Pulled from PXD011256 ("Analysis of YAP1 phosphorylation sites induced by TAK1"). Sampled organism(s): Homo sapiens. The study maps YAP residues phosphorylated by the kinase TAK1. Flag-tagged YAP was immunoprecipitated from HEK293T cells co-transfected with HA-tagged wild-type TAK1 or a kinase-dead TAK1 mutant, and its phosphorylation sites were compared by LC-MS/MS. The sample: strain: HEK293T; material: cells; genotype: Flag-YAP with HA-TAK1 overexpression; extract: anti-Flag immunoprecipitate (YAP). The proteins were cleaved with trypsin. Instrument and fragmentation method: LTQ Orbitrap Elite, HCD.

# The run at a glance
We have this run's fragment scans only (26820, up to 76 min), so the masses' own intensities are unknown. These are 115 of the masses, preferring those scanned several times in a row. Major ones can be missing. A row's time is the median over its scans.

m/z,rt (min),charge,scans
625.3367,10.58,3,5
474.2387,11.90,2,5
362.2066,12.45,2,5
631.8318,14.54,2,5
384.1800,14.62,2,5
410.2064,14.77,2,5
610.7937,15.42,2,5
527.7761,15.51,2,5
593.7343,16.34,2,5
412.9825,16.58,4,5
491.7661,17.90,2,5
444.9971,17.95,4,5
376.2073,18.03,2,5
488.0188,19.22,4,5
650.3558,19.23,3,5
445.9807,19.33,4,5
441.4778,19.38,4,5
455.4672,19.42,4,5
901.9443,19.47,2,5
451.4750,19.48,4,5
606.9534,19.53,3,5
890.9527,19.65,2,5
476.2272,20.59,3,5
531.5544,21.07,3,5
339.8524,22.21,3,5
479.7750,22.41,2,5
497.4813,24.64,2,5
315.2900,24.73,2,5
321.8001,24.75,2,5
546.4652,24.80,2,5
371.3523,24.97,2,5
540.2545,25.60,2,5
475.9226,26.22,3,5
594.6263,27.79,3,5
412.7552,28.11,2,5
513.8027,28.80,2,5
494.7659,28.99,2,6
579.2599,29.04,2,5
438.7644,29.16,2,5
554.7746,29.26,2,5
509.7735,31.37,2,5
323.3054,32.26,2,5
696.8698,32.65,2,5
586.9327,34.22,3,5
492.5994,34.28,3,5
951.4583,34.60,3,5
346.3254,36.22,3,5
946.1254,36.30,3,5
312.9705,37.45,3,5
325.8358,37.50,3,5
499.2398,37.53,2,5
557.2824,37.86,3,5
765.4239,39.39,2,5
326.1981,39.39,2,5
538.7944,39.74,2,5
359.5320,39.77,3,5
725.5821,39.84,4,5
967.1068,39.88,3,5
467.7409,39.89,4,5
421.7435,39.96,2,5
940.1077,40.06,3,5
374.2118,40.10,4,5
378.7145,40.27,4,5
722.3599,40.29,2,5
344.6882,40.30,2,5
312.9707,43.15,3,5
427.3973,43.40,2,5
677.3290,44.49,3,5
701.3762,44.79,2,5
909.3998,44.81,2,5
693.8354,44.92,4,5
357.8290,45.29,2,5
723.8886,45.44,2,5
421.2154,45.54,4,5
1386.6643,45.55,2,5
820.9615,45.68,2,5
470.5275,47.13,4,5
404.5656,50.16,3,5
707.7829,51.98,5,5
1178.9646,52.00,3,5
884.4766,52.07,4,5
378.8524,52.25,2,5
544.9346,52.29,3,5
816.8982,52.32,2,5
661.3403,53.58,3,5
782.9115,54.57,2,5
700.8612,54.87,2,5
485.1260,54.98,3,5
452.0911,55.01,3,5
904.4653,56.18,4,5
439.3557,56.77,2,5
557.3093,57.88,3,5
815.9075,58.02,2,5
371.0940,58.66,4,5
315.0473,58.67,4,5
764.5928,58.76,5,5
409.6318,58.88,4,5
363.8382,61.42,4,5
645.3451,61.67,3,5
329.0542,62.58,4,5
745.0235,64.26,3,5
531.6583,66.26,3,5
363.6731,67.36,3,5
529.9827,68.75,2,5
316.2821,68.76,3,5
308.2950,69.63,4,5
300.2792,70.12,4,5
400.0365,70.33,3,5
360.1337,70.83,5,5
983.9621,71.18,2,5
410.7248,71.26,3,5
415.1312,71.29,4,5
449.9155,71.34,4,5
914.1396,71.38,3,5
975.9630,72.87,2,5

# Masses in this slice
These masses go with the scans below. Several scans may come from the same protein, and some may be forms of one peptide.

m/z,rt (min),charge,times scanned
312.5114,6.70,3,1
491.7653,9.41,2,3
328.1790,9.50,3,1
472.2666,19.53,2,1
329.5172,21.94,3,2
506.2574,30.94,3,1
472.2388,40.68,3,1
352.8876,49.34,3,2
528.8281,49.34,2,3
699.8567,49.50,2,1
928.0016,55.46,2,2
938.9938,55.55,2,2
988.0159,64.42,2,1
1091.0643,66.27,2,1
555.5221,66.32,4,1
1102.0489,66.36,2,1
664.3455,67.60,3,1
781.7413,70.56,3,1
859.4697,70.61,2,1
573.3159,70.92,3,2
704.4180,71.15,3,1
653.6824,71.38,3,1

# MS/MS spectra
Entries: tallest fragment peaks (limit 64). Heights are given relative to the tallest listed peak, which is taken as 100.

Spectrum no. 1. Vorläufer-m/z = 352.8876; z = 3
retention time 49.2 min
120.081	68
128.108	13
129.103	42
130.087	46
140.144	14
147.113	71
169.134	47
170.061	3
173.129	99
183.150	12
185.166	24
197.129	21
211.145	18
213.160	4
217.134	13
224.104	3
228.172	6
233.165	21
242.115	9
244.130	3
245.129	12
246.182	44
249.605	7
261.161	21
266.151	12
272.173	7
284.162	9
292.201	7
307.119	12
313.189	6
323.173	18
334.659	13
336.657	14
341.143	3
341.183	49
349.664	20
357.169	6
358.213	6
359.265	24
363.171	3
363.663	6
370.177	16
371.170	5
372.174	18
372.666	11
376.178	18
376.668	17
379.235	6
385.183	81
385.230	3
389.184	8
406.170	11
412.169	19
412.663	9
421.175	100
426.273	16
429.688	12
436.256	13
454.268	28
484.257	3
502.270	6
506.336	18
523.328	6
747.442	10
Best candidate: IPVSGPFLVK
Posterior probability: 99%
From: Insulin-like growth factor 2 mRNA-binding protein 3 (IGF2BP3, O00425)
Peak assignments: 120.081 (Imm-F); 129.103 (y1-H2O); 130.087 (y1-NH3); 147.113 (y1); 183.150 (a2); 211.145 (b2); 224.104 (int. SGP-H2O); 228.172 (y2-H2O); 242.115 (int. SGP); 244.130 (int. VSG); 246.182 (y2); 266.151 (int. PVS-H2O); 284.162 (int. PVS); 292.201 (b3-H2O); 341.183 (int. PVSG); 358.213 (int. PFL); 359.265 (y3); 379.235 (b4-H2O); 389.184 (int. SGPF); 426.273 (a5); 436.256 (b5-H2O); 454.268 (b5); 506.336 (y4); 747.442 (y7)

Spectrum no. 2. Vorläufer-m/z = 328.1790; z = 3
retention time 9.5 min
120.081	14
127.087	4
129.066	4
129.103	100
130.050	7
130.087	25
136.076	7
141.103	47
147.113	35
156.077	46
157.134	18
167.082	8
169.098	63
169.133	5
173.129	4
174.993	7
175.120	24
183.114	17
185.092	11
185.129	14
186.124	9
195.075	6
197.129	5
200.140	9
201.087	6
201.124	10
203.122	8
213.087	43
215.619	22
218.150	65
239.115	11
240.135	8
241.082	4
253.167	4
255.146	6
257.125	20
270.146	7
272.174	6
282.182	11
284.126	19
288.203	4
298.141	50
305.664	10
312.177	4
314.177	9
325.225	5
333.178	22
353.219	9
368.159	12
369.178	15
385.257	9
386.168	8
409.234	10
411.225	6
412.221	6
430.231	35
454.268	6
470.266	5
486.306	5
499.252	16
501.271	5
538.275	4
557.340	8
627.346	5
Best candidate: IAPAEAPDAK
Posterior probability: 99%
From: Insulin-like growth factor 2 mRNA-binding protein 3 (IGF2BP3, O00425)
Peak assignments: 129.103 (y1-H2O); 130.087 (y1-NH3); 147.113 (y1); 157.134 (a2); 185.129 (b2); 200.140 (y2-H2O); 201.124 (y2-NH3); 215.619 (y4^2+); 218.150 (y2); 240.135 (int. APA); 282.182 (b3); 284.126 (int. APD); 298.141 (int. PAE); 325.225 (a4); 333.178 (y3); 353.219 (b4); 369.178 (int. APAE); 412.221 (y4-H2O); 430.231 (y4); 501.271 (y5)

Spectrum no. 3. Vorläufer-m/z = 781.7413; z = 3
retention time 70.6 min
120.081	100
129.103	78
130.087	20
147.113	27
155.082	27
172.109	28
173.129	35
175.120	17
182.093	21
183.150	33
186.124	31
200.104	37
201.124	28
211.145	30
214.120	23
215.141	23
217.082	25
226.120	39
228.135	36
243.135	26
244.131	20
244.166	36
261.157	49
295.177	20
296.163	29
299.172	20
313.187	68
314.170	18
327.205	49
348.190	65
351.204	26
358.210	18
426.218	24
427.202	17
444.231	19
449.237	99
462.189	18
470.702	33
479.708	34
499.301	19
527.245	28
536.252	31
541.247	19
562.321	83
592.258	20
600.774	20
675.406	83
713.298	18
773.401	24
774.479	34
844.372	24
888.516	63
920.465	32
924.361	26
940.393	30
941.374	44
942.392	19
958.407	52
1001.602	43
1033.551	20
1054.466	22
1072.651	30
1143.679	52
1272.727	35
Best candidate: QALMDNGNNLEAALNVLLTSNK
Posterior probability: 99%
From: Tudor domain-containing protein 3 (TDRD3, Q9H7E2)
Peak assignments: 129.103 (y1-H2O); 130.087 (y1-NH3); 147.113 (y1); 172.109 (a2); 182.093 (b2-H2O); 186.124 (int. NV-CO); 200.104 (b2); 214.120 (int. NV); 215.141 (int. LT); 228.135 (int. NL); 243.135 (int. LE); 244.131 (y2-NH3); 261.157 (y2); 295.177 (b3-H2O); 296.163 (b3-NH3); 299.172 (int. ALN); 313.187 (b3); 314.170 (int. LEA); 327.205 (int. LNV); 348.190 (y3); 426.218 (b4-H2O); 427.202 (b4-NH3); 444.231 (b4); 449.237 (y4); 541.247 (b5-H2O); 562.321 (y5); 675.406 (y6); 713.298 (b7-NH3); 774.479 (y7); 844.372 (b8); 888.516 (y8); 940.393 (b9-H2O); 941.374 (b9-NH3); 958.407 (b9); 1001.602 (y9); 1054.466 (b10-NH3); 1072.651 (y10); 1143.679 (y11); 1272.727 (y12)

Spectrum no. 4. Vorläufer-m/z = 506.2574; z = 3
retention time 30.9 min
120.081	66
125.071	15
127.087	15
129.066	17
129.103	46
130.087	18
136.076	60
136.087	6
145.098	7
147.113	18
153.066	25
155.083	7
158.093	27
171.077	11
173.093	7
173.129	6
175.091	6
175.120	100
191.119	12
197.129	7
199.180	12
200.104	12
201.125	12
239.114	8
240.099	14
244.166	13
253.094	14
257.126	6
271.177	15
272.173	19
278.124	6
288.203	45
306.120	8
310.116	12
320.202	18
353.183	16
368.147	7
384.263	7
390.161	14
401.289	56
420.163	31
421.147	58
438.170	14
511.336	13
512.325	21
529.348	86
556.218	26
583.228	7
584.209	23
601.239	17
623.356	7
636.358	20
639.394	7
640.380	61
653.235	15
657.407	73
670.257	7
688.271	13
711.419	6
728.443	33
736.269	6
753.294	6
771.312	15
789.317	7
Best candidate: QGHDYSTAQQLLR
Posterior probability: 99%
From: Tumor protein p73 (TP73, O15350)
Peak assignments: 136.076 (Imm-Y); 145.098 (int. TA-CO); 155.083 (int. TA-H2O); 158.093 (a2); 173.093 (int. TA); 175.120 (y1); 200.104 (int. AQ); 253.094 (int. HD); 257.126 (int. QQ); 271.177 (y2-NH3); 288.203 (y2); 306.120 (b3-NH3); 310.116 (int. GHD); 384.263 (y3-NH3); 401.289 (y3); 420.163 (b4-H2O); 421.147 (b4-NH3); 438.170 (b4); 511.336 (y4-H2O); 512.325 (y4-NH3); 529.348 (y4); 583.228 (b5-H2O); 584.209 (b5-NH3); 601.239 (b5); 640.380 (y5-NH3); 657.407 (y5); 670.257 (b6-H2O); 688.271 (b6); 711.419 (y6-NH3); 728.443 (y6); 771.312 (b7-H2O); 789.317 (b7)

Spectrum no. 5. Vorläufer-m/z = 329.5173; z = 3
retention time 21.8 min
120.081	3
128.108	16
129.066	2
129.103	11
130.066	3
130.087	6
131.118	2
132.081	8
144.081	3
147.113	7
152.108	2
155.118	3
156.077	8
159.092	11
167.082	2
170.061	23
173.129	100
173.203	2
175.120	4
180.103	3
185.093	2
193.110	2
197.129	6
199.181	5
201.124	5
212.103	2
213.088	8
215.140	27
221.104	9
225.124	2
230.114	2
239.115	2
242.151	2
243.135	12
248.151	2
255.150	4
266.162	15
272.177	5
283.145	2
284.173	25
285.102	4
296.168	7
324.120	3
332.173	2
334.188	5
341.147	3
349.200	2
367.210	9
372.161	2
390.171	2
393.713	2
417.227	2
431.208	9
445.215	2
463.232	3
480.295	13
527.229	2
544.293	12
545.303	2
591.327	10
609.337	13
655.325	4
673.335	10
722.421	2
Best candidate: SILEIM[Oxidation]HK
Posterior probability: 99%
From: Insulin-like growth factor 2 mRNA-binding protein 3 (IGF2BP3, O00425)
Peak assignments: 129.103 (y1-H2O); 130.087 (y1-NH3); 147.113 (y1); 173.129 (a2); 201.124 (b2); 266.162 (y2-H2O); 284.173 (y2); 367.210 (y3-CH4SO); 372.161 (int. EIM[Oxidation]-H2O); 390.171 (int. EIM[Oxidation]); 393.713 (y6^2+); 431.208 (y3); 480.295 (y4-CH4SO); 527.229 (int. EIM[Oxidation]H); 544.293 (y4); 609.337 (y5-CH4SO); 655.325 (y5-H2O); 673.335 (y5); 722.421 (y6-CH4SO)

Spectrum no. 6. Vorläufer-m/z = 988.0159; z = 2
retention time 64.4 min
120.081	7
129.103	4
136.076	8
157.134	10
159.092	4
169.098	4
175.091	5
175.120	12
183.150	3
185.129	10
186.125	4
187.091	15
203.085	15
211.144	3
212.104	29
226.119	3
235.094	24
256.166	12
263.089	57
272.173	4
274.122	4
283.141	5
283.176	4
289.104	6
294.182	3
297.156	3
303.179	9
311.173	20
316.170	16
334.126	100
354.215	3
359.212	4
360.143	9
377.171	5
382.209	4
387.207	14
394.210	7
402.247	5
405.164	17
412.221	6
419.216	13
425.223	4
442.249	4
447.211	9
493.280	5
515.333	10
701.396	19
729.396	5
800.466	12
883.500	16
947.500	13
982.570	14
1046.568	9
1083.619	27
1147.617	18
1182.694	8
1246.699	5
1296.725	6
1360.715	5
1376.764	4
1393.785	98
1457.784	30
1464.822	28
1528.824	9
Best candidate: MMAIAPNVTVM[Oxidation]VGELVGAR
Posterior probability: 99%
From: Nucleolar protein 58 (NOP58, Q9Y2X3)
Peak assignments: 157.134 (int. AI-CO); 169.098 (int. AP); 175.091 (int. MA-CO); 175.120 (y1); 185.129 (int. AI); 203.085 (int. MA); 212.104 (int. PN); 235.094 (a2); 256.166 (int. AIA); 263.089 (b2); 283.141 (int. APN); 303.179 (y3); 311.173 (int. PNV); 316.170 (int. MAI); 334.126 (b3); 382.209 (int. APNV); 387.207 (int. MAIA); 402.247 (y4); 412.221 (int. PNVT); 419.216 (a4); 447.211 (b4); 515.333 (y5); 701.396 (y7); 729.396 (y14^2+); 800.466 (y8); 883.500 (y9-CH4SO); 947.500 (y9); 982.570 (y10-CH4SO); 1046.568 (y10); 1083.619 (y11-CH4SO); 1147.617 (y11); 1182.694 (y12-CH4SO); 1296.725 (y13-CH4SO); 1393.785 (y14-CH4SO); 1457.784 (y14); 1464.822 (y15-CH4SO); 1528.824 (y15)

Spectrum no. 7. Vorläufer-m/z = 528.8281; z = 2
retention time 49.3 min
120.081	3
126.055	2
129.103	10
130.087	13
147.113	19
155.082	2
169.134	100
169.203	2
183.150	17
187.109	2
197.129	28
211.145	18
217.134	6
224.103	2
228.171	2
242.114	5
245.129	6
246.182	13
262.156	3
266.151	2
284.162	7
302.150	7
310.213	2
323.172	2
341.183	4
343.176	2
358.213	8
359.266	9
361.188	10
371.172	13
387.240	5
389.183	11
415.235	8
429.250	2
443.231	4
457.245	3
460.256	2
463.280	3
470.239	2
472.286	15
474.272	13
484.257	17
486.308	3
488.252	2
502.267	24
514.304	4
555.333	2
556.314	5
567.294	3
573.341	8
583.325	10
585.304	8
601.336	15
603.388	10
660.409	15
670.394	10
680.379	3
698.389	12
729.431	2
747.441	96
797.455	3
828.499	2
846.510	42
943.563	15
The same neutral mass as scan 1, in a different charge state and at about the same time. Recurring here: scan 1's b2, y1, y2, y3 and y7.
Best candidate: IPVSGPFLVK
Posterior probability: 99%
From: Insulin-like growth factor 2 mRNA-binding protein 3 (IGF2BP3, O00425)
Peak assignments: 120.081 (Imm-F); 129.103 (y1-H2O); 130.087 (y1-NH3); 147.113 (y1); 155.082 (int. GP); 169.134 (int. PV-CO); 183.150 (a2); 187.109 (int. VS); 197.129 (int. PV); 211.145 (b2); 217.134 (int. PF-CO); 224.103 (int. SGP-H2O); 228.171 (y2-H2O); 242.114 (int. SGP); 245.129 (int. PF); 246.182 (y2); 266.151 (int. PVS-H2O); 284.162 (int. PVS); 302.150 (int. GPF); 310.213 (b3); 341.183 (int. PVSG); 358.213 (int. PFL); 359.266 (y3); 389.183 (int. SGPF); 415.235 (int. GPFL); 463.280 (y9-H2O^2+); 472.286 (y9^2+); 585.304 (int. PVSGPF); 603.388 (y5); 660.409 (y6); 670.394 (a7); 680.379 (b7-H2O); 698.389 (b7); 729.431 (y7-H2O); 747.441 (y7); 828.499 (y8-H2O); 846.510 (y8); 943.563 (y9)

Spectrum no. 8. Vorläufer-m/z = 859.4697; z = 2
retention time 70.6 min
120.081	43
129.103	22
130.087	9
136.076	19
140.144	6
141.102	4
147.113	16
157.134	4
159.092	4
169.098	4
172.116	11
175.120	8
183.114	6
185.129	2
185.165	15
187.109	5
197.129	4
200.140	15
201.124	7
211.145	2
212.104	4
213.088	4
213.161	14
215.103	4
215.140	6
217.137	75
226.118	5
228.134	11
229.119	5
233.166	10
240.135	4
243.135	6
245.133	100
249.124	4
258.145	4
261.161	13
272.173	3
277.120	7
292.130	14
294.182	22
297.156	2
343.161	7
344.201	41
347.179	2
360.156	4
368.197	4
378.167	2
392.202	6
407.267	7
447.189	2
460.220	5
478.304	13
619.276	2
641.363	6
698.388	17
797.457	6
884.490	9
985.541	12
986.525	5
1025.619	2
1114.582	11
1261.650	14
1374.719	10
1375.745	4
Best candidate: MLVLFETSVGYAIFK
Posterior probability: 99%
From: Nucleolar protein 58 (NOP58, Q9Y2X3)
Peak assignments: 120.081 (Imm-F); 129.103 (y1-H2O); 130.087 (y1-NH3); 136.076 (Imm-Y); 147.113 (y1); 157.134 (int. AI-CO); 169.098 (int. SV-H2O); 185.129 (int. AI); 185.165 (int. LV-CO); 187.109 (int. SV); 213.161 (int. LV); 217.137 (a2); 233.166 (int. LF-CO); 245.133 (b2); 249.124 (int. FE-CO); 261.161 (int. LF); 277.120 (int. FE); 292.130 (int. GYA); 294.182 (y2); 344.201 (b3); 360.156 (int. FET-H2O); 378.167 (int. FET); 407.267 (y3); 478.304 (y4); 641.363 (y5); 698.388 (y6); 797.457 (y7); 884.490 (y8); 985.541 (y9); 1114.582 (y10); 1261.650 (y11)

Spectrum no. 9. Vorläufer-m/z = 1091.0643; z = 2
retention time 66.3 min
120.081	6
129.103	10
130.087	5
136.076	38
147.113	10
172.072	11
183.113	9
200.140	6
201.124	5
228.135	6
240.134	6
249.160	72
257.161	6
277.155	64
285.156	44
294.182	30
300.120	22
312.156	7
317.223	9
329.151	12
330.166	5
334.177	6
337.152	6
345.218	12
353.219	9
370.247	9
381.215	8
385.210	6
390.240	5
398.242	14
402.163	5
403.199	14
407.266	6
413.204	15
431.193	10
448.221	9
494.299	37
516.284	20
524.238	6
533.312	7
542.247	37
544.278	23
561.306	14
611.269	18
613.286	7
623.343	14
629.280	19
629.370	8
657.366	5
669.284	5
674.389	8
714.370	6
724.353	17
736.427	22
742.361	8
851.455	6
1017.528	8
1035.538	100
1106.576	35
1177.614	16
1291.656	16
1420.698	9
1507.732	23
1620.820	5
Best candidate: LYIGNLSENAAPSDLESIFK
Posterior probability: 99%
From: Insulin-like growth factor 2 mRNA-binding protein 3 (IGF2BP3, O00425)
Peak assignments: 120.081 (Imm-F); 129.103 (y1-H2O); 130.087 (y1-NH3); 136.076 (Imm-Y); 147.113 (y1); 172.072 (int. GN); 183.113 (int. LS-H2O); 200.140 (int. NL-CO); 201.124 (int. LS); 228.135 (int. NL); 240.134 (int. AAP); 249.160 (a2); 277.155 (b2); 285.156 (int. IGN); 294.182 (y2); 300.120 (int. PSD); 312.156 (int. LSE-H2O); 330.166 (int. LSE); 334.177 (int. YIG); 390.240 (b3); 398.242 (int. IGNL); 402.163 (int. SENA); 407.266 (y3); 413.204 (int. PSDL); 448.221 (int. YIGN); 494.299 (y4); 533.312 (a5); 542.247 (int. PSDLE); 544.278 (b5-NH3); 561.306 (b5); 623.343 (y5); 629.280 (int. PSDLES); 657.366 (b6-NH3); 674.389 (b6); 736.427 (y6); 851.455 (y7); 1017.528 (y9-H2O); 1035.538 (y9); 1106.576 (y10); 1177.614 (y11); 1291.656 (y12); 1420.698 (y13); 1507.732 (y14); 1620.820 (y15)

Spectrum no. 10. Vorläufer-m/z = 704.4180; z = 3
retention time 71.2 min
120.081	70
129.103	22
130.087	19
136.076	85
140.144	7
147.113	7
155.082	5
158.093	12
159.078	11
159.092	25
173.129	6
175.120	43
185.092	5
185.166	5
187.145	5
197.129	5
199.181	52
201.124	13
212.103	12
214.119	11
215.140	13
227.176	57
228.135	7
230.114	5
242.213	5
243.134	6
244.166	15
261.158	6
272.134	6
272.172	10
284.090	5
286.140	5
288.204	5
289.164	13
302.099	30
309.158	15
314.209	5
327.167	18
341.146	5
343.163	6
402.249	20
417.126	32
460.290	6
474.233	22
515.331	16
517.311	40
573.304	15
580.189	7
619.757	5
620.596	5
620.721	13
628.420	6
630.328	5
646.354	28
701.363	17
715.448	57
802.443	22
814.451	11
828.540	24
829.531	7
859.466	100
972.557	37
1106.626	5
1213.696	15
Best candidate: LLVPTQFVGAIIGK[Formyl]EGATIR
Posterior probability: 90%
From: Insulin-like growth factor 2 mRNA-binding protein 3 (IGF2BP3, O00425)
Peak assignments: 120.081 (Imm-F); 158.093 (y1-NH3); 175.120 (y1); 187.145 (int. TI-CO); 197.129 (int. VP); 199.181 (a2); 212.103 (int. TQ-H2O); 214.119 (int. GK[Formyl]); 215.140 (int. TI); 227.176 (b2); 228.135 (int. VGA); 230.114 (int. TQ); 286.140 (int. K[Formyl]E); 288.204 (y2); 309.158 (int. PTQ-H2O); 327.167 (int. PTQ); 343.163 (int. GK[Formyl]E); 460.290 (y4); 474.233 (int. PTQF); 517.311 (y5); 573.304 (int. PTQFV); 630.328 (int. PTQFVG); 646.354 (y6); 802.443 (y7); 859.466 (y8); 972.557 (y9); 1213.696 (y12)

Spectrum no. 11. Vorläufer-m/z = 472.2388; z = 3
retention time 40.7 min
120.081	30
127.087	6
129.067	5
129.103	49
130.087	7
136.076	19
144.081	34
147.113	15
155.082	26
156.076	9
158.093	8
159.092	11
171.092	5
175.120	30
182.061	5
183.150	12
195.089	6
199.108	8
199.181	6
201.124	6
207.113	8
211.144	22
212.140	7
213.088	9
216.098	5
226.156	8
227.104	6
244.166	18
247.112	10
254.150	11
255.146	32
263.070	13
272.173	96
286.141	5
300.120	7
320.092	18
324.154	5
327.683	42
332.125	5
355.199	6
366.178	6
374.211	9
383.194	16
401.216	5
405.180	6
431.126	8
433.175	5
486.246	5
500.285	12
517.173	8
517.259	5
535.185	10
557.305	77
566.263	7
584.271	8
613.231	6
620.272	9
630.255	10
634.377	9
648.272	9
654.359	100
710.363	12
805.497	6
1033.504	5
Best candidate: SQM[Oxidation]DGLIPGVEPR
Posterior probability: 99%
From: Nucleolar protein 58 (NOP58, Q9Y2X3)
Peak assignments: 127.087 (int. PG-CO); 155.082 (int. PG); 158.093 (y1-NH3); 175.120 (y1); 183.150 (int. IP-CO); 199.108 (int. EP-CO); 211.144 (int. IP); 216.098 (b2); 227.104 (int. EP); 254.150 (int. PGV); 255.146 (y2-NH3); 263.070 (int. M[Oxidation]D); 272.173 (y2); 286.141 (int. DGL); 320.092 (int. M[Oxidation]DG); 327.683 (y6^2+); 383.194 (int. PGVE); 401.216 (y3); 433.175 (int. M[Oxidation]DGL); 500.285 (y4); 517.173 (b5-H2O); 535.185 (b5); 557.305 (y5); 584.271 (b6-CH4SO); 620.272 (a6); 630.255 (b6-H2O); 648.272 (b6); 654.359 (y6)

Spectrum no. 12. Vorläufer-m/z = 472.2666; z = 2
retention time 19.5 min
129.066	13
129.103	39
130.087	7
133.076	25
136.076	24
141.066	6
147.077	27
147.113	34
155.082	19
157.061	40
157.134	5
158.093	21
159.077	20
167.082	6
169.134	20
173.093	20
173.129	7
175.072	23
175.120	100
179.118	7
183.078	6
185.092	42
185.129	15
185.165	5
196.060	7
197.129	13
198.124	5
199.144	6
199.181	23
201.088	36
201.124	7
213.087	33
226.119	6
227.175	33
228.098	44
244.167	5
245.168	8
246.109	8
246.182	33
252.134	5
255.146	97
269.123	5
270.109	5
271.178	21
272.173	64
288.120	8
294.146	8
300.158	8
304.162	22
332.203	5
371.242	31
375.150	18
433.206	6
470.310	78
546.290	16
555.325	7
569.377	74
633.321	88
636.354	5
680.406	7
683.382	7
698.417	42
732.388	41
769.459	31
Best candidate: SSAEVVVPR
Posterior probability: 99%
From: Insulin-like growth factor 2 mRNA-binding protein 3 (IGF2BP3, O00425)
Peak assignments: 141.066 (int. SA-H2O); 147.077 (a2); 157.061 (b2-H2O); 158.093 (y1-NH3); 159.077 (int. SA); 169.134 (int. VP-CO); 173.093 (int. AE-CO); 175.072 (b2); 175.120 (y1); 183.078 (int. AE-H2O); 197.129 (int. VP); 199.144 (int. VV); 201.088 (int. AE); 228.098 (b3-H2O); 246.109 (b3); 255.146 (y2-NH3); 270.109 (int. SAE-H2O); 272.173 (y2); 288.120 (int. SAE); 300.158 (int. AEV); 371.242 (y3); 375.150 (b4); 470.310 (y4); 569.377 (y5); 680.406 (y6-H2O); 698.417 (y6); 769.459 (y7)

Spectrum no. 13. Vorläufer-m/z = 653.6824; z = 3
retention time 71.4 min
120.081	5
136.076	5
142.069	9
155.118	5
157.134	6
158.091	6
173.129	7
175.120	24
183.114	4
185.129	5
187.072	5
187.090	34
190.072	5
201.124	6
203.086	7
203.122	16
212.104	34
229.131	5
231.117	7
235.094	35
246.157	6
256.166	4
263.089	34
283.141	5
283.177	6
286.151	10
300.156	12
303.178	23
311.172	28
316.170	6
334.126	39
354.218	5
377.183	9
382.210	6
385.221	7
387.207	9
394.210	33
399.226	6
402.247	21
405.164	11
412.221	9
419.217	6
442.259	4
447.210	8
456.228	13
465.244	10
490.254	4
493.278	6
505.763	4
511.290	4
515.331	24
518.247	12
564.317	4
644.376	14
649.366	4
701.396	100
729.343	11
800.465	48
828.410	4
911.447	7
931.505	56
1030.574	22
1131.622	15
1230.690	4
Against scan 6, this peptide measures about 15.99 Da lighter. Shared peaks include that scan's b3, b4, y1, y3, y4, y5, y7 and y8. Moved by the same mass: scan 6's y9 to 931.505, y10 to 1030.574, y11 to 1131.622.
Best candidate: MMAIAPNVTVMVGELVGAR
Posterior probability: 99%
From: Nucleolar protein 58 (NOP58, Q9Y2X3)
Peak assignments: 157.134 (int. AI-CO); 158.091 (y1-NH3); 173.129 (int. VT-CO); 175.120 (y1); 183.114 (int. VT-H2O); 185.129 (int. AI); 187.072 (int. GE); 201.124 (int. VT); 203.086 (int. MA); 203.122 (int. VM-CO); 212.104 (int. PN); 229.131 (y2-NH3); 231.117 (int. VM); 235.094 (a2); 246.157 (y2); 256.166 (int. AIA); 263.089 (b2); 283.141 (int. APN); 286.151 (y3-NH3); 300.156 (int. GEL); 303.178 (y3); 311.172 (int. PNV); 316.170 (int. MAI); 334.126 (b3); 382.210 (int. APNV); 385.221 (y4-NH3); 387.207 (int. MAIA); 399.226 (int. VGEL); 402.247 (y4); 412.221 (int. PNVT); 419.217 (a4); 447.210 (b4); 490.254 (a5); 511.290 (int. PNVTV); 515.331 (y5); 518.247 (b5); 644.376 (y6); 701.396 (y7); 729.343 (b7); 800.465 (y8); 828.410 (b8); 911.447 (b9-H2O); 931.505 (y9); 1030.574 (y10); 1131.622 (y11); 1230.690 (y12)

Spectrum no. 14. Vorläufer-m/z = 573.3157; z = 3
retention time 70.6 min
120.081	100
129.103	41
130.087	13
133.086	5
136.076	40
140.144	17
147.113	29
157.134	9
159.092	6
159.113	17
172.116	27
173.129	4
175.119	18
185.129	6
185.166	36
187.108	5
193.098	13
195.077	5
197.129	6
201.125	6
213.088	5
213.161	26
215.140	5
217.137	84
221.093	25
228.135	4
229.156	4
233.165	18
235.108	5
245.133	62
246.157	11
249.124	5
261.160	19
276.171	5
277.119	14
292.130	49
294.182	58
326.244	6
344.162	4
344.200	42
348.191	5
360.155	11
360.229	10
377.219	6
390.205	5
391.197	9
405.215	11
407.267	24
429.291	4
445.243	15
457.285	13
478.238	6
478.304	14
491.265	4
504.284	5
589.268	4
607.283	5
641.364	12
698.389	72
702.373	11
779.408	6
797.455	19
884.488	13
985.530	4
Same neutral mass as scan 8, at another charge and at about the same time. The peaks in common include that scan's y2, y3, y4, y5, y6, y7, y8 and y9.
Best candidate: MLVLFETSVGYAIFK
Posterior probability: 99%
From: Nucleolar protein 58 (NOP58, Q9Y2X3)
Peak assignments: 120.081 (Imm-F); 129.103 (y1-H2O); 130.087 (y1-NH3); 136.076 (Imm-Y); 147.113 (y1); 157.134 (int. AI-CO); 159.113 (int. SV-CO); 185.129 (int. AI); 185.166 (int. LV-CO); 187.108 (int. SV); 193.098 (int. GY-CO); 213.161 (int. LV); 217.137 (a2); 221.093 (int. GY); 233.165 (int. LF-CO); 235.108 (int. YA); 245.133 (b2); 249.124 (int. FE-CO); 261.160 (int. LF); 276.171 (y2-H2O); 277.119 (int. FE); 292.130 (int. GYA); 294.182 (y2); 326.244 (int. LVL); 344.200 (b3); 348.191 (int. YAI); 360.229 (int. VLF); 390.205 (int. LFE); 391.197 (int. VGYA); 405.215 (int. GYAI); 407.267 (y3); 429.291 (a4); 457.285 (b4); 478.304 (y4); 641.364 (y5); 698.389 (y6); 797.455 (y7); 884.488 (y8); 985.530 (y9)

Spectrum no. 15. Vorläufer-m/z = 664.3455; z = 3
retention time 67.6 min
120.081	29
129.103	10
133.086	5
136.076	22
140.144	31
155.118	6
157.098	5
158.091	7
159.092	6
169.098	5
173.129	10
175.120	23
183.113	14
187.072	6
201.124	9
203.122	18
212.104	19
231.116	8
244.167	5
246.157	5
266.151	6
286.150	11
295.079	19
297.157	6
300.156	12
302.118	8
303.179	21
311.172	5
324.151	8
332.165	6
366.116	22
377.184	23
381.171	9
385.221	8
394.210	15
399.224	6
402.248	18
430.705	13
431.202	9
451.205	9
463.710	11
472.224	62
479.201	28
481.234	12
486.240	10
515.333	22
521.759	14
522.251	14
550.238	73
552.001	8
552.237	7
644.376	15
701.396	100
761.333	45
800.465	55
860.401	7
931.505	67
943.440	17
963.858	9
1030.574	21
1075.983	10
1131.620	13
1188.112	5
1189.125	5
Compared with scan 6, the neutral mass is about 16.00 Da heavier. Shared peaks include scan 6's y1, y3, y4, y5, y7 and y8.
Best candidate: M[Oxidation]M[Oxidation]AIAPNVTVMVGELVGAR
Posterior probability: 99%
From: Nucleolar protein 58 (NOP58, Q9Y2X3)
Peak assignments: 129.103 (int. VG-CO); 157.098 (int. VG); 158.091 (y1-NH3); 169.098 (int. AP); 173.129 (int. VT-CO); 175.120 (y1); 183.113 (int. VT-H2O); 187.072 (int. GE); 201.124 (int. VT); 203.122 (int. VM-CO); 212.104 (int. PN); 231.116 (int. VM); 246.157 (y2); 286.150 (y3-NH3); 295.079 (b2); 300.156 (int. GEL); 302.118 (b3-CH4SO); 303.179 (y3); 311.172 (int. PNV); 332.165 (int. M[Oxidation]AI); 366.116 (b3); 385.221 (y4-NH3); 399.224 (int. VGEL); 402.248 (y4); 451.205 (a4); 479.201 (b4); 486.240 (b5-CH4SO); 515.333 (y5); 550.238 (b5); 644.376 (y6); 701.396 (y7); 761.333 (b7); 800.465 (y8); 860.401 (b8); 931.505 (y9); 943.440 (b9-H2O); 1030.574 (y10); 1131.620 (y11)

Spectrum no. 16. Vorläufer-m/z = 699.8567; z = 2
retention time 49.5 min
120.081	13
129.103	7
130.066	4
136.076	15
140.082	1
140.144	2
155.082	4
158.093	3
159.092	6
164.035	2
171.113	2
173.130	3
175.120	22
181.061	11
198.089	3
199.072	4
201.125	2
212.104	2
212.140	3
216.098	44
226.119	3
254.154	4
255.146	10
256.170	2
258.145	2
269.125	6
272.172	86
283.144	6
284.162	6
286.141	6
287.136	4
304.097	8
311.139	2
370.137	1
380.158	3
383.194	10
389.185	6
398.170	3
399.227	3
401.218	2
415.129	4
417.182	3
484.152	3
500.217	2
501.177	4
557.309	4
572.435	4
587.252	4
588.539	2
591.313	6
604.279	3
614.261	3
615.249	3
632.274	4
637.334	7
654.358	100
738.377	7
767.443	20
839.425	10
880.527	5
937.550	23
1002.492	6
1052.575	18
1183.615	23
Compared with scan 11, the neutral mass is about 16.00 Da lighter. Shared peaks include that scan's b2, y1, y2, y3, y5 and y6. Moved by the same mass: that scan's b6 to 632.274.
Best candidate: SQMDGLIPGVEPR
Posterior probability: 99%
From: Nucleolar protein 58 (NOP58, Q9Y2X3)
Peak assignments: 155.082 (int. PG); 158.093 (y1-NH3); 171.113 (int. GL); 175.120 (y1); 198.089 (b2-H2O); 199.072 (b2-NH3); 216.098 (b2); 255.146 (y2-NH3); 272.172 (y2); 286.141 (int. DGL); 304.097 (int. MDG); 383.194 (int. PGVE); 399.227 (int. DGLI); 401.218 (y3); 417.182 (int. MDGL); 501.177 (b5-H2O); 557.309 (y5); 604.279 (a6); 614.261 (b6-H2O); 615.249 (b6-NH3); 632.274 (b6); 637.334 (y6-NH3); 654.358 (y6); 767.443 (y7); 880.527 (y8); 937.550 (y9); 1052.575 (y10); 1183.615 (y11)

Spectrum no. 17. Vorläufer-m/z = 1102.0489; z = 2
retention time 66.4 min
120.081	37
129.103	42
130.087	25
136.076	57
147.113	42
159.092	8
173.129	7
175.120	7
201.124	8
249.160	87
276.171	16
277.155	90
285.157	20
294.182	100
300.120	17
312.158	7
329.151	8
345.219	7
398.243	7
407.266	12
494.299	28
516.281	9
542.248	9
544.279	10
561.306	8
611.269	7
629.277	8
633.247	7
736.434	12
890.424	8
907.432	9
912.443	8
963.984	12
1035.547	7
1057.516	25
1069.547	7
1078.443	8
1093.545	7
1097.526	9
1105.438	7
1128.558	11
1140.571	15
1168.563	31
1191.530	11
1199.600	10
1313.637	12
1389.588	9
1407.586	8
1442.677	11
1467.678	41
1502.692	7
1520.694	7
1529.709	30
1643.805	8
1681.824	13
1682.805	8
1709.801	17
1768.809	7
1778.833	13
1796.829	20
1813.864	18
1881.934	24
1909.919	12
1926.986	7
Compared with scan 9, the neutral mass is about 21.97 Da heavier. The peaks in common include that scan's b2, b5, y1, y2, y3, y4 and y9. Moved by the same mass: scan 9's y13 to 1442.677, y14 to 1529.709.
Best candidate: LYIGNLSENAAPSDLESIFK, carrying a sodium ion in place of a proton (+21.982 Da) at an undetermined site
Posterior probability: 90%
From: Insulin-like growth factor 2 mRNA-binding protein 3 (IGF2BP3, O00425)
Peak assignments: 120.081 (Imm-F); 129.103 (y1-H2O); 130.087 (y1-NH3); 136.076 (Imm-Y); 147.113 (y1); 173.129 (int. LS-CO); 201.124 (int. LS); 249.160 (a2); 276.171 (y2-H2O); 277.155 (b2); 285.157 (int. IGN); 294.182 (y2); 300.120 (int. PSD); 398.243 (int. IGNL); 407.266 (y3); 494.299 (y4); 542.248 (int. PSDLE); 544.279 (b5-NH3); 561.306 (b5); 629.277 (int. PSDLES); 907.432 (y17^2+); 912.443 (b8); 963.984 (y18^2+); 1035.547 (y9); 1093.545 (parent-NH3^2+); 1097.526 (b10); 1140.571 (a11); 1168.563 (b11); 1442.677 (y13); 1467.678 (b14); 1529.709 (y14); 1709.801 (b16); 1778.833 (b17-H2O); 1796.829 (b17); 1813.864 (y17); 1881.934 (a18); 1909.919 (b18)

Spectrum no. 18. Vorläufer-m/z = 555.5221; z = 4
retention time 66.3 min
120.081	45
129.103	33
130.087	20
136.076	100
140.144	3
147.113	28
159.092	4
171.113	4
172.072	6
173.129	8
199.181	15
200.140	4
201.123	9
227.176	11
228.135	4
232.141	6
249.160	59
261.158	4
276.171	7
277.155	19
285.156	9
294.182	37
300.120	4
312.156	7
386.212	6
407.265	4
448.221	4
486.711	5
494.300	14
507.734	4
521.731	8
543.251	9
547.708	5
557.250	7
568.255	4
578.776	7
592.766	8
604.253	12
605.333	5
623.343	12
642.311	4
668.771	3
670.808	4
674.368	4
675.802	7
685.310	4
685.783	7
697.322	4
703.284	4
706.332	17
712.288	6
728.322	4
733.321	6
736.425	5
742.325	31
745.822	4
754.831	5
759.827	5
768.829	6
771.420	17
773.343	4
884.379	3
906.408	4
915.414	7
Best candidate: LYIGNLSENAAPSDLESIFK + a calcium ion in place of two protons (+37.947 Da) (site open)
Posterior probability: 40%
From: Insulin-like growth factor 2 mRNA-binding protein 3 (IGF2BP3, O00425), if the peptide is right
Peak assignments: 120.081 (Imm-F); 129.103 (y1-H2O); 130.087 (y1-NH3); 136.076 (Imm-Y); 147.113 (y1); 171.113 (int. IG); 172.072 (int. GN); 173.129 (int. LS-CO); 200.140 (int. NL-CO); 201.123 (int. LS); 228.135 (int. NL); 249.160 (a2); 261.158 (int. IF); 276.171 (y2-H2O); 277.155 (b2); 285.156 (int. IGN); 294.182 (y2); 300.120 (int. PSD); 407.265 (y3); 448.221 (int. YIGN); 494.300 (y4); 605.333 (y5-H2O); 623.343 (y5); 736.425 (y6); 773.343 (y14^2+); 906.408 (y17-H2O^2+); 915.414 (y17^2+)

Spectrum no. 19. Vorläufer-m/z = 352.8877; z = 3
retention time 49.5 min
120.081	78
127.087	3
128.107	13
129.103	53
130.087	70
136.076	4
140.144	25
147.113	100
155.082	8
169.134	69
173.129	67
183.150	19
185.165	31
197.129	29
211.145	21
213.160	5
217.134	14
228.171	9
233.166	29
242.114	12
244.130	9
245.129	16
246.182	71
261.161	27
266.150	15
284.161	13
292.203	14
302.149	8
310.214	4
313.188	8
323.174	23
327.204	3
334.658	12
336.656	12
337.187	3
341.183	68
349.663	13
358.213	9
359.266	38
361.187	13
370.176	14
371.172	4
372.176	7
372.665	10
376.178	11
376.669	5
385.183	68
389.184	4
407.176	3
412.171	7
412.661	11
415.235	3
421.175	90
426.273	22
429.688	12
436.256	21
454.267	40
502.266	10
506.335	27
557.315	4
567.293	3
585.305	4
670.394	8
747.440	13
The same precursor as scan 1 and at about the same time. The peaks in common include that scan's b2, b5, y1, y2, y3, y4 and y7.
Best candidate: IPVSGPFLVK
Posterior probability: 99%
From: Insulin-like growth factor 2 mRNA-binding protein 3 (IGF2BP3, O00425)
Peak assignments: 120.081 (Imm-F); 129.103 (y1-H2O); 130.087 (y1-NH3); 147.113 (y1); 183.150 (a2); 211.145 (b2); 228.171 (y2-H2O); 242.114 (int. SGP); 244.130 (int. VSG); 246.182 (y2); 266.150 (int. PVS-H2O); 284.161 (int. PVS); 292.203 (b3-H2O); 302.149 (int. GPF); 310.214 (b3); 341.183 (int. PVSG); 358.213 (int. PFL); 359.266 (y3); 389.184 (int. SGPF); 415.235 (int. GPFL); 426.273 (a5); 436.256 (b5-H2O); 454.267 (b5); 506.335 (y4); 585.305 (int. PVSGPF); 747.440 (y7)

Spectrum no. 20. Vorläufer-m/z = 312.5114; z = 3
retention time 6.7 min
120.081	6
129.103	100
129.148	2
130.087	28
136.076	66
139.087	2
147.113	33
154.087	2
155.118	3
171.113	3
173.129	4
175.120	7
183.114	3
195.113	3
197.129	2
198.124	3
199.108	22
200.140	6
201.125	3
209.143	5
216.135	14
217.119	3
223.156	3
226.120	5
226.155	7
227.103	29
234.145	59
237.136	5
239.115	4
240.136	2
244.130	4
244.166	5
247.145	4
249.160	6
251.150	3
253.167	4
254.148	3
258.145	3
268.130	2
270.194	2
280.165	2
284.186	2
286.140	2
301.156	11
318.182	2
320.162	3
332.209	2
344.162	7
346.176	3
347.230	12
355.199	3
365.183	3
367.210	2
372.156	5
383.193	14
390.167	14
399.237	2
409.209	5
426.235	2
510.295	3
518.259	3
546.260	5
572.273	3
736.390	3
Best candidate: AKPEYISK
Posterior probability: 99%
From: Nucleolar GTP-binding protein 2 (GNL2, Q13823)
Peak assignments: 129.103 (y1-H2O); 130.087 (y1-NH3); 136.076 (Imm-Y); 147.113 (y1); 173.129 (int. IS-CO); 183.114 (b2-NH3); 199.108 (int. PE-CO); 200.140 (b2); 201.125 (int. IS); 216.135 (y2-H2O); 217.119 (y2-NH3); 226.155 (int. KP); 227.103 (int. PE); 234.145 (y2); 280.165 (b3-NH3); 347.230 (y3); 355.199 (int. KPE); 372.156 (int. PEY-H2O); 390.167 (int. PEY); 409.209 (b4-NH3); 426.235 (b4); 510.295 (y4); 518.259 (int. KPEY); 572.273 (b5-NH3); 736.390 (y6)

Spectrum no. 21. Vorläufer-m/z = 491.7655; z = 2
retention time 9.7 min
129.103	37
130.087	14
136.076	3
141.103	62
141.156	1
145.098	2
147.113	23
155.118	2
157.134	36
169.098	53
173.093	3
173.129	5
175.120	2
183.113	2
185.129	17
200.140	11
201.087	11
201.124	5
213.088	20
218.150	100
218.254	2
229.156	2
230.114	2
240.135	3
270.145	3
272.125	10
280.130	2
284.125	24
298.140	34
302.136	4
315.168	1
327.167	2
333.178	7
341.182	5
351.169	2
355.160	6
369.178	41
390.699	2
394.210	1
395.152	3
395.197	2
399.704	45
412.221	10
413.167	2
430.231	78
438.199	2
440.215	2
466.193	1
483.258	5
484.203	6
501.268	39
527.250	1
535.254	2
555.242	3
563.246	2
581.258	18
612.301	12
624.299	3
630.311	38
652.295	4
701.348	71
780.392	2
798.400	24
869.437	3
Same neutral mass as scan 2, in a different charge state and at about the same time. Shared peaks include scan 2's b2, y1, y2, y3, y4 and y5.
Best candidate: IAPAEAPDAK
Posterior probability: 99%
From: Insulin-like growth factor 2 mRNA-binding protein 3 (IGF2BP3, O00425)
Peak assignments: 129.103 (y1-H2O); 130.087 (y1-NH3); 141.103 (int. AP-CO); 147.113 (y1); 157.134 (a2); 169.098 (int. AP); 173.093 (int. AE-CO); 185.129 (b2); 200.140 (y2-H2O); 201.087 (int. AE); 201.124 (y2-NH3); 213.088 (int. PD); 218.150 (y2); 240.135 (int. APA); 272.125 (int. AEA); 280.130 (int. PAE-H2O); 284.125 (int. APD); 298.140 (int. PAE); 315.168 (y3-H2O); 333.178 (y3); 355.160 (int. APDA); 369.178 (int. APAE); 390.699 (y8-H2O^2+); 399.704 (y8^2+); 412.221 (y4-H2O); 413.167 (int. EAPD); 430.231 (y4); 501.268 (y5); 581.258 (int. PAEAPD); 612.301 (y6-H2O); 630.311 (y6); 701.348 (y7); 780.392 (y8-H2O); 798.400 (y8); 869.437 (y9)

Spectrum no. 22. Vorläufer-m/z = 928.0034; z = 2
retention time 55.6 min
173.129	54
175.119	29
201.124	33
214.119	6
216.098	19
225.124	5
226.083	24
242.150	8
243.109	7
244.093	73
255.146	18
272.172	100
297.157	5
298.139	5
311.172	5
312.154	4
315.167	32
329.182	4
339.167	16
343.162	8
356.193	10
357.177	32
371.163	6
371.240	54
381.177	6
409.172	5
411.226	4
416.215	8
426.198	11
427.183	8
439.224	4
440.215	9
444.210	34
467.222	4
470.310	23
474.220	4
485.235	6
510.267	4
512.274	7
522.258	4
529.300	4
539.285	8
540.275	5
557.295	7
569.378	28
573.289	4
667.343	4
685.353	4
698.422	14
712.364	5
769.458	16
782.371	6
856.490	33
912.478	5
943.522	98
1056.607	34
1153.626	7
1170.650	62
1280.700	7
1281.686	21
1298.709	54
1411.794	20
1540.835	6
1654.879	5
Relative to scan 12, the neutral mass is about 911.47 Da heavier. The peaks in common include scan 12's y1, y2, y3, y4, y5, y6 and y7.
Best candidate: TVNELQNLSSAEVVVPR
Posterior probability: 99%
From: Insulin-like growth factor 2 mRNA-binding protein 3 (IGF2BP3, O00425)
Peak assignments: 173.129 (a2); 175.119 (y1); 201.124 (b2); 214.119 (int. VN); 216.098 (int. NE-CO); 226.083 (int. NE-H2O); 242.150 (int. LQ); 243.109 (int. QN); 244.093 (int. NE); 255.146 (y2-NH3); 272.172 (y2); 297.157 (b3-H2O); 298.139 (b3-NH3); 315.167 (b3); 339.167 (int. NEL-H2O); 343.162 (int. VNE); 356.193 (int. LQN); 357.177 (int. NEL); 371.240 (y3); 416.215 (a4); 426.198 (b4-H2O); 427.183 (b4-NH3); 444.210 (b4); 470.310 (y4); 485.235 (int. NELQ); 529.300 (a5); 539.285 (b5-H2O); 557.295 (b5); 569.378 (y5); 667.343 (b6-H2O); 685.353 (b6); 698.422 (y6); 769.458 (y7); 782.371 (b7-NH3); 856.490 (y8); 912.478 (b8); 943.522 (y9); 1056.607 (y10); 1153.626 (y11-NH3); 1170.650 (y11); 1280.700 (y12-H2O); 1281.686 (y12-NH3); 1298.709 (y12); 1411.794 (y13); 1540.835 (y14); 1654.879 (y15)

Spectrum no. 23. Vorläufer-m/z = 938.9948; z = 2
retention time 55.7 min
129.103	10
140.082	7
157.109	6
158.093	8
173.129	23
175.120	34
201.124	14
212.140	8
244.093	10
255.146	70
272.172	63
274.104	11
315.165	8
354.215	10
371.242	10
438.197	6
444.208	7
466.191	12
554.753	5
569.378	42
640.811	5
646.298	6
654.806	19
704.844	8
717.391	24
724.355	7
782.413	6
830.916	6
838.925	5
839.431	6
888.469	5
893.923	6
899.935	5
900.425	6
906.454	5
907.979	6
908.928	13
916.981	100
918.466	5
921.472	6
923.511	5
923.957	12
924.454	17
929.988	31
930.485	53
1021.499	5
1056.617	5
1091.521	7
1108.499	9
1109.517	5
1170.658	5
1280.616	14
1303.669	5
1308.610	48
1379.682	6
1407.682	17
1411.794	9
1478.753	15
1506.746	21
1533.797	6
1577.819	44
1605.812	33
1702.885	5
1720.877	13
Against scan 22, the neutral mass is about 21.98 Da heavier. Recurring here: that scan's b3, y1, y2, y3, y5, y10, y11 and y13. Moved by the same mass: scan 22's b4 to 466.191.
Best candidate: TVNELQNLSSAEVVVPR with a sodium ion in place of a proton (+21.982 Da) (unlocalised)
Posterior probability: 90%
From: Insulin-like growth factor 2 mRNA-binding protein 3 (IGF2BP3, O00425)
Peak assignments: 157.109 (y1-H2O); 158.093 (y1-NH3); 173.129 (a2); 175.120 (y1); 201.124 (b2); 255.146 (y2-NH3); 272.172 (y2); 315.165 (b3); 354.215 (y3-NH3); 371.242 (y3); 438.197 (a4); 466.191 (b4); 569.378 (y5); 888.469 (y16^2+); 929.988 (parent-H2O^2+); 930.485 (parent-NH3^2+); 1021.499 (b9); 1056.617 (y10); 1170.658 (y11); 1280.616 (a12); 1308.610 (b12); 1379.682 (a13); 1407.682 (b13); 1411.794 (y13); 1478.753 (a14); 1506.746 (b14); 1577.819 (a15); 1605.812 (b15)

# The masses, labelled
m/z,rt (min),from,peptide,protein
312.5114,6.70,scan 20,AKPEYISK,GNL2
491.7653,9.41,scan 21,IAPAEAPDAK,IGF2BP3
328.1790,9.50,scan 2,IAPAEAPDAK,IGF2BP3
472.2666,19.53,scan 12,SSAEVVVPR,IGF2BP3
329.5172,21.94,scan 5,SILEIM[Oxidation]HK,IGF2BP3
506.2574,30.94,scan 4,QGHDYSTAQQLLR,TP73
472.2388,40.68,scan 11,SQM[Oxidation]DGLIPGVEPR,NOP58
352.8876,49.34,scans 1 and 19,IPVSGPFLVK,IGF2BP3
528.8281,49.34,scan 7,IPVSGPFLVK,IGF2BP3
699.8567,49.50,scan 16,SQMDGLIPGVEPR,NOP58
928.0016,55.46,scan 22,TVNELQNLSSAEVVVPR,IGF2BP3
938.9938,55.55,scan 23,TVNELQNLSSAEVVVPR with a sodium ion in place of a proton (+21.982 Da) (unlocalised),IGF2BP3
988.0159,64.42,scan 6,MMAIAPNVTVM[Oxidation]VGELVGAR,NOP58
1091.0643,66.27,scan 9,LYIGNLSENAAPSDLESIFK,IGF2BP3
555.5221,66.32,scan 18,LYIGNLSENAAPSDLESIFK + a calcium ion in place of two protons (+37.947 Da) (site open) (only a guess),"IGF2BP3, if the peptide is right"
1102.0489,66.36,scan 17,LYIGNLSENAAPSDLESIFK with a sodium ion in place of a proton (+21.982 Da) (unlocalised),IGF2BP3
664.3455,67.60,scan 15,M[Oxidation]M[Oxidation]AIAPNVTVMVGELVGAR,NOP58
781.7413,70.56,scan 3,QALMDNGNNLEAALNVLLTSNK,TDRD3
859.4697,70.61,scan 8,MLVLFETSVGYAIFK,NOP58
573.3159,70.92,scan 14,MLVLFETSVGYAIFK,NOP58
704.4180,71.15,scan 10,LLVPTQFVGAIIGK[Formyl]EGATIR,IGF2BP3
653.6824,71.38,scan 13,MMAIAPNVTVMVGELVGAR,NOP58

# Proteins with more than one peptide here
- Scans 1, 2, 5, 7, 9, 10, 12, 17, 19, 21, 22 and 23: 7 peptides of Insulin-like growth factor 2 mRNA-binding protein 3 (IGF2BP3, O00425). These scans cover residues 4-23, 27-36, 200-219, 259-266, 441-450 and 509-525 of its 579 residues. Scan 18 may belong here too.
- Scans 6, 8, 11, 13, 14, 15 and 16: 3 peptides of Nucleolar protein 58 (NOP58, Q9Y2X3). These scans cover residues 1-15, 121-133 and 279-297 of its 529 residues.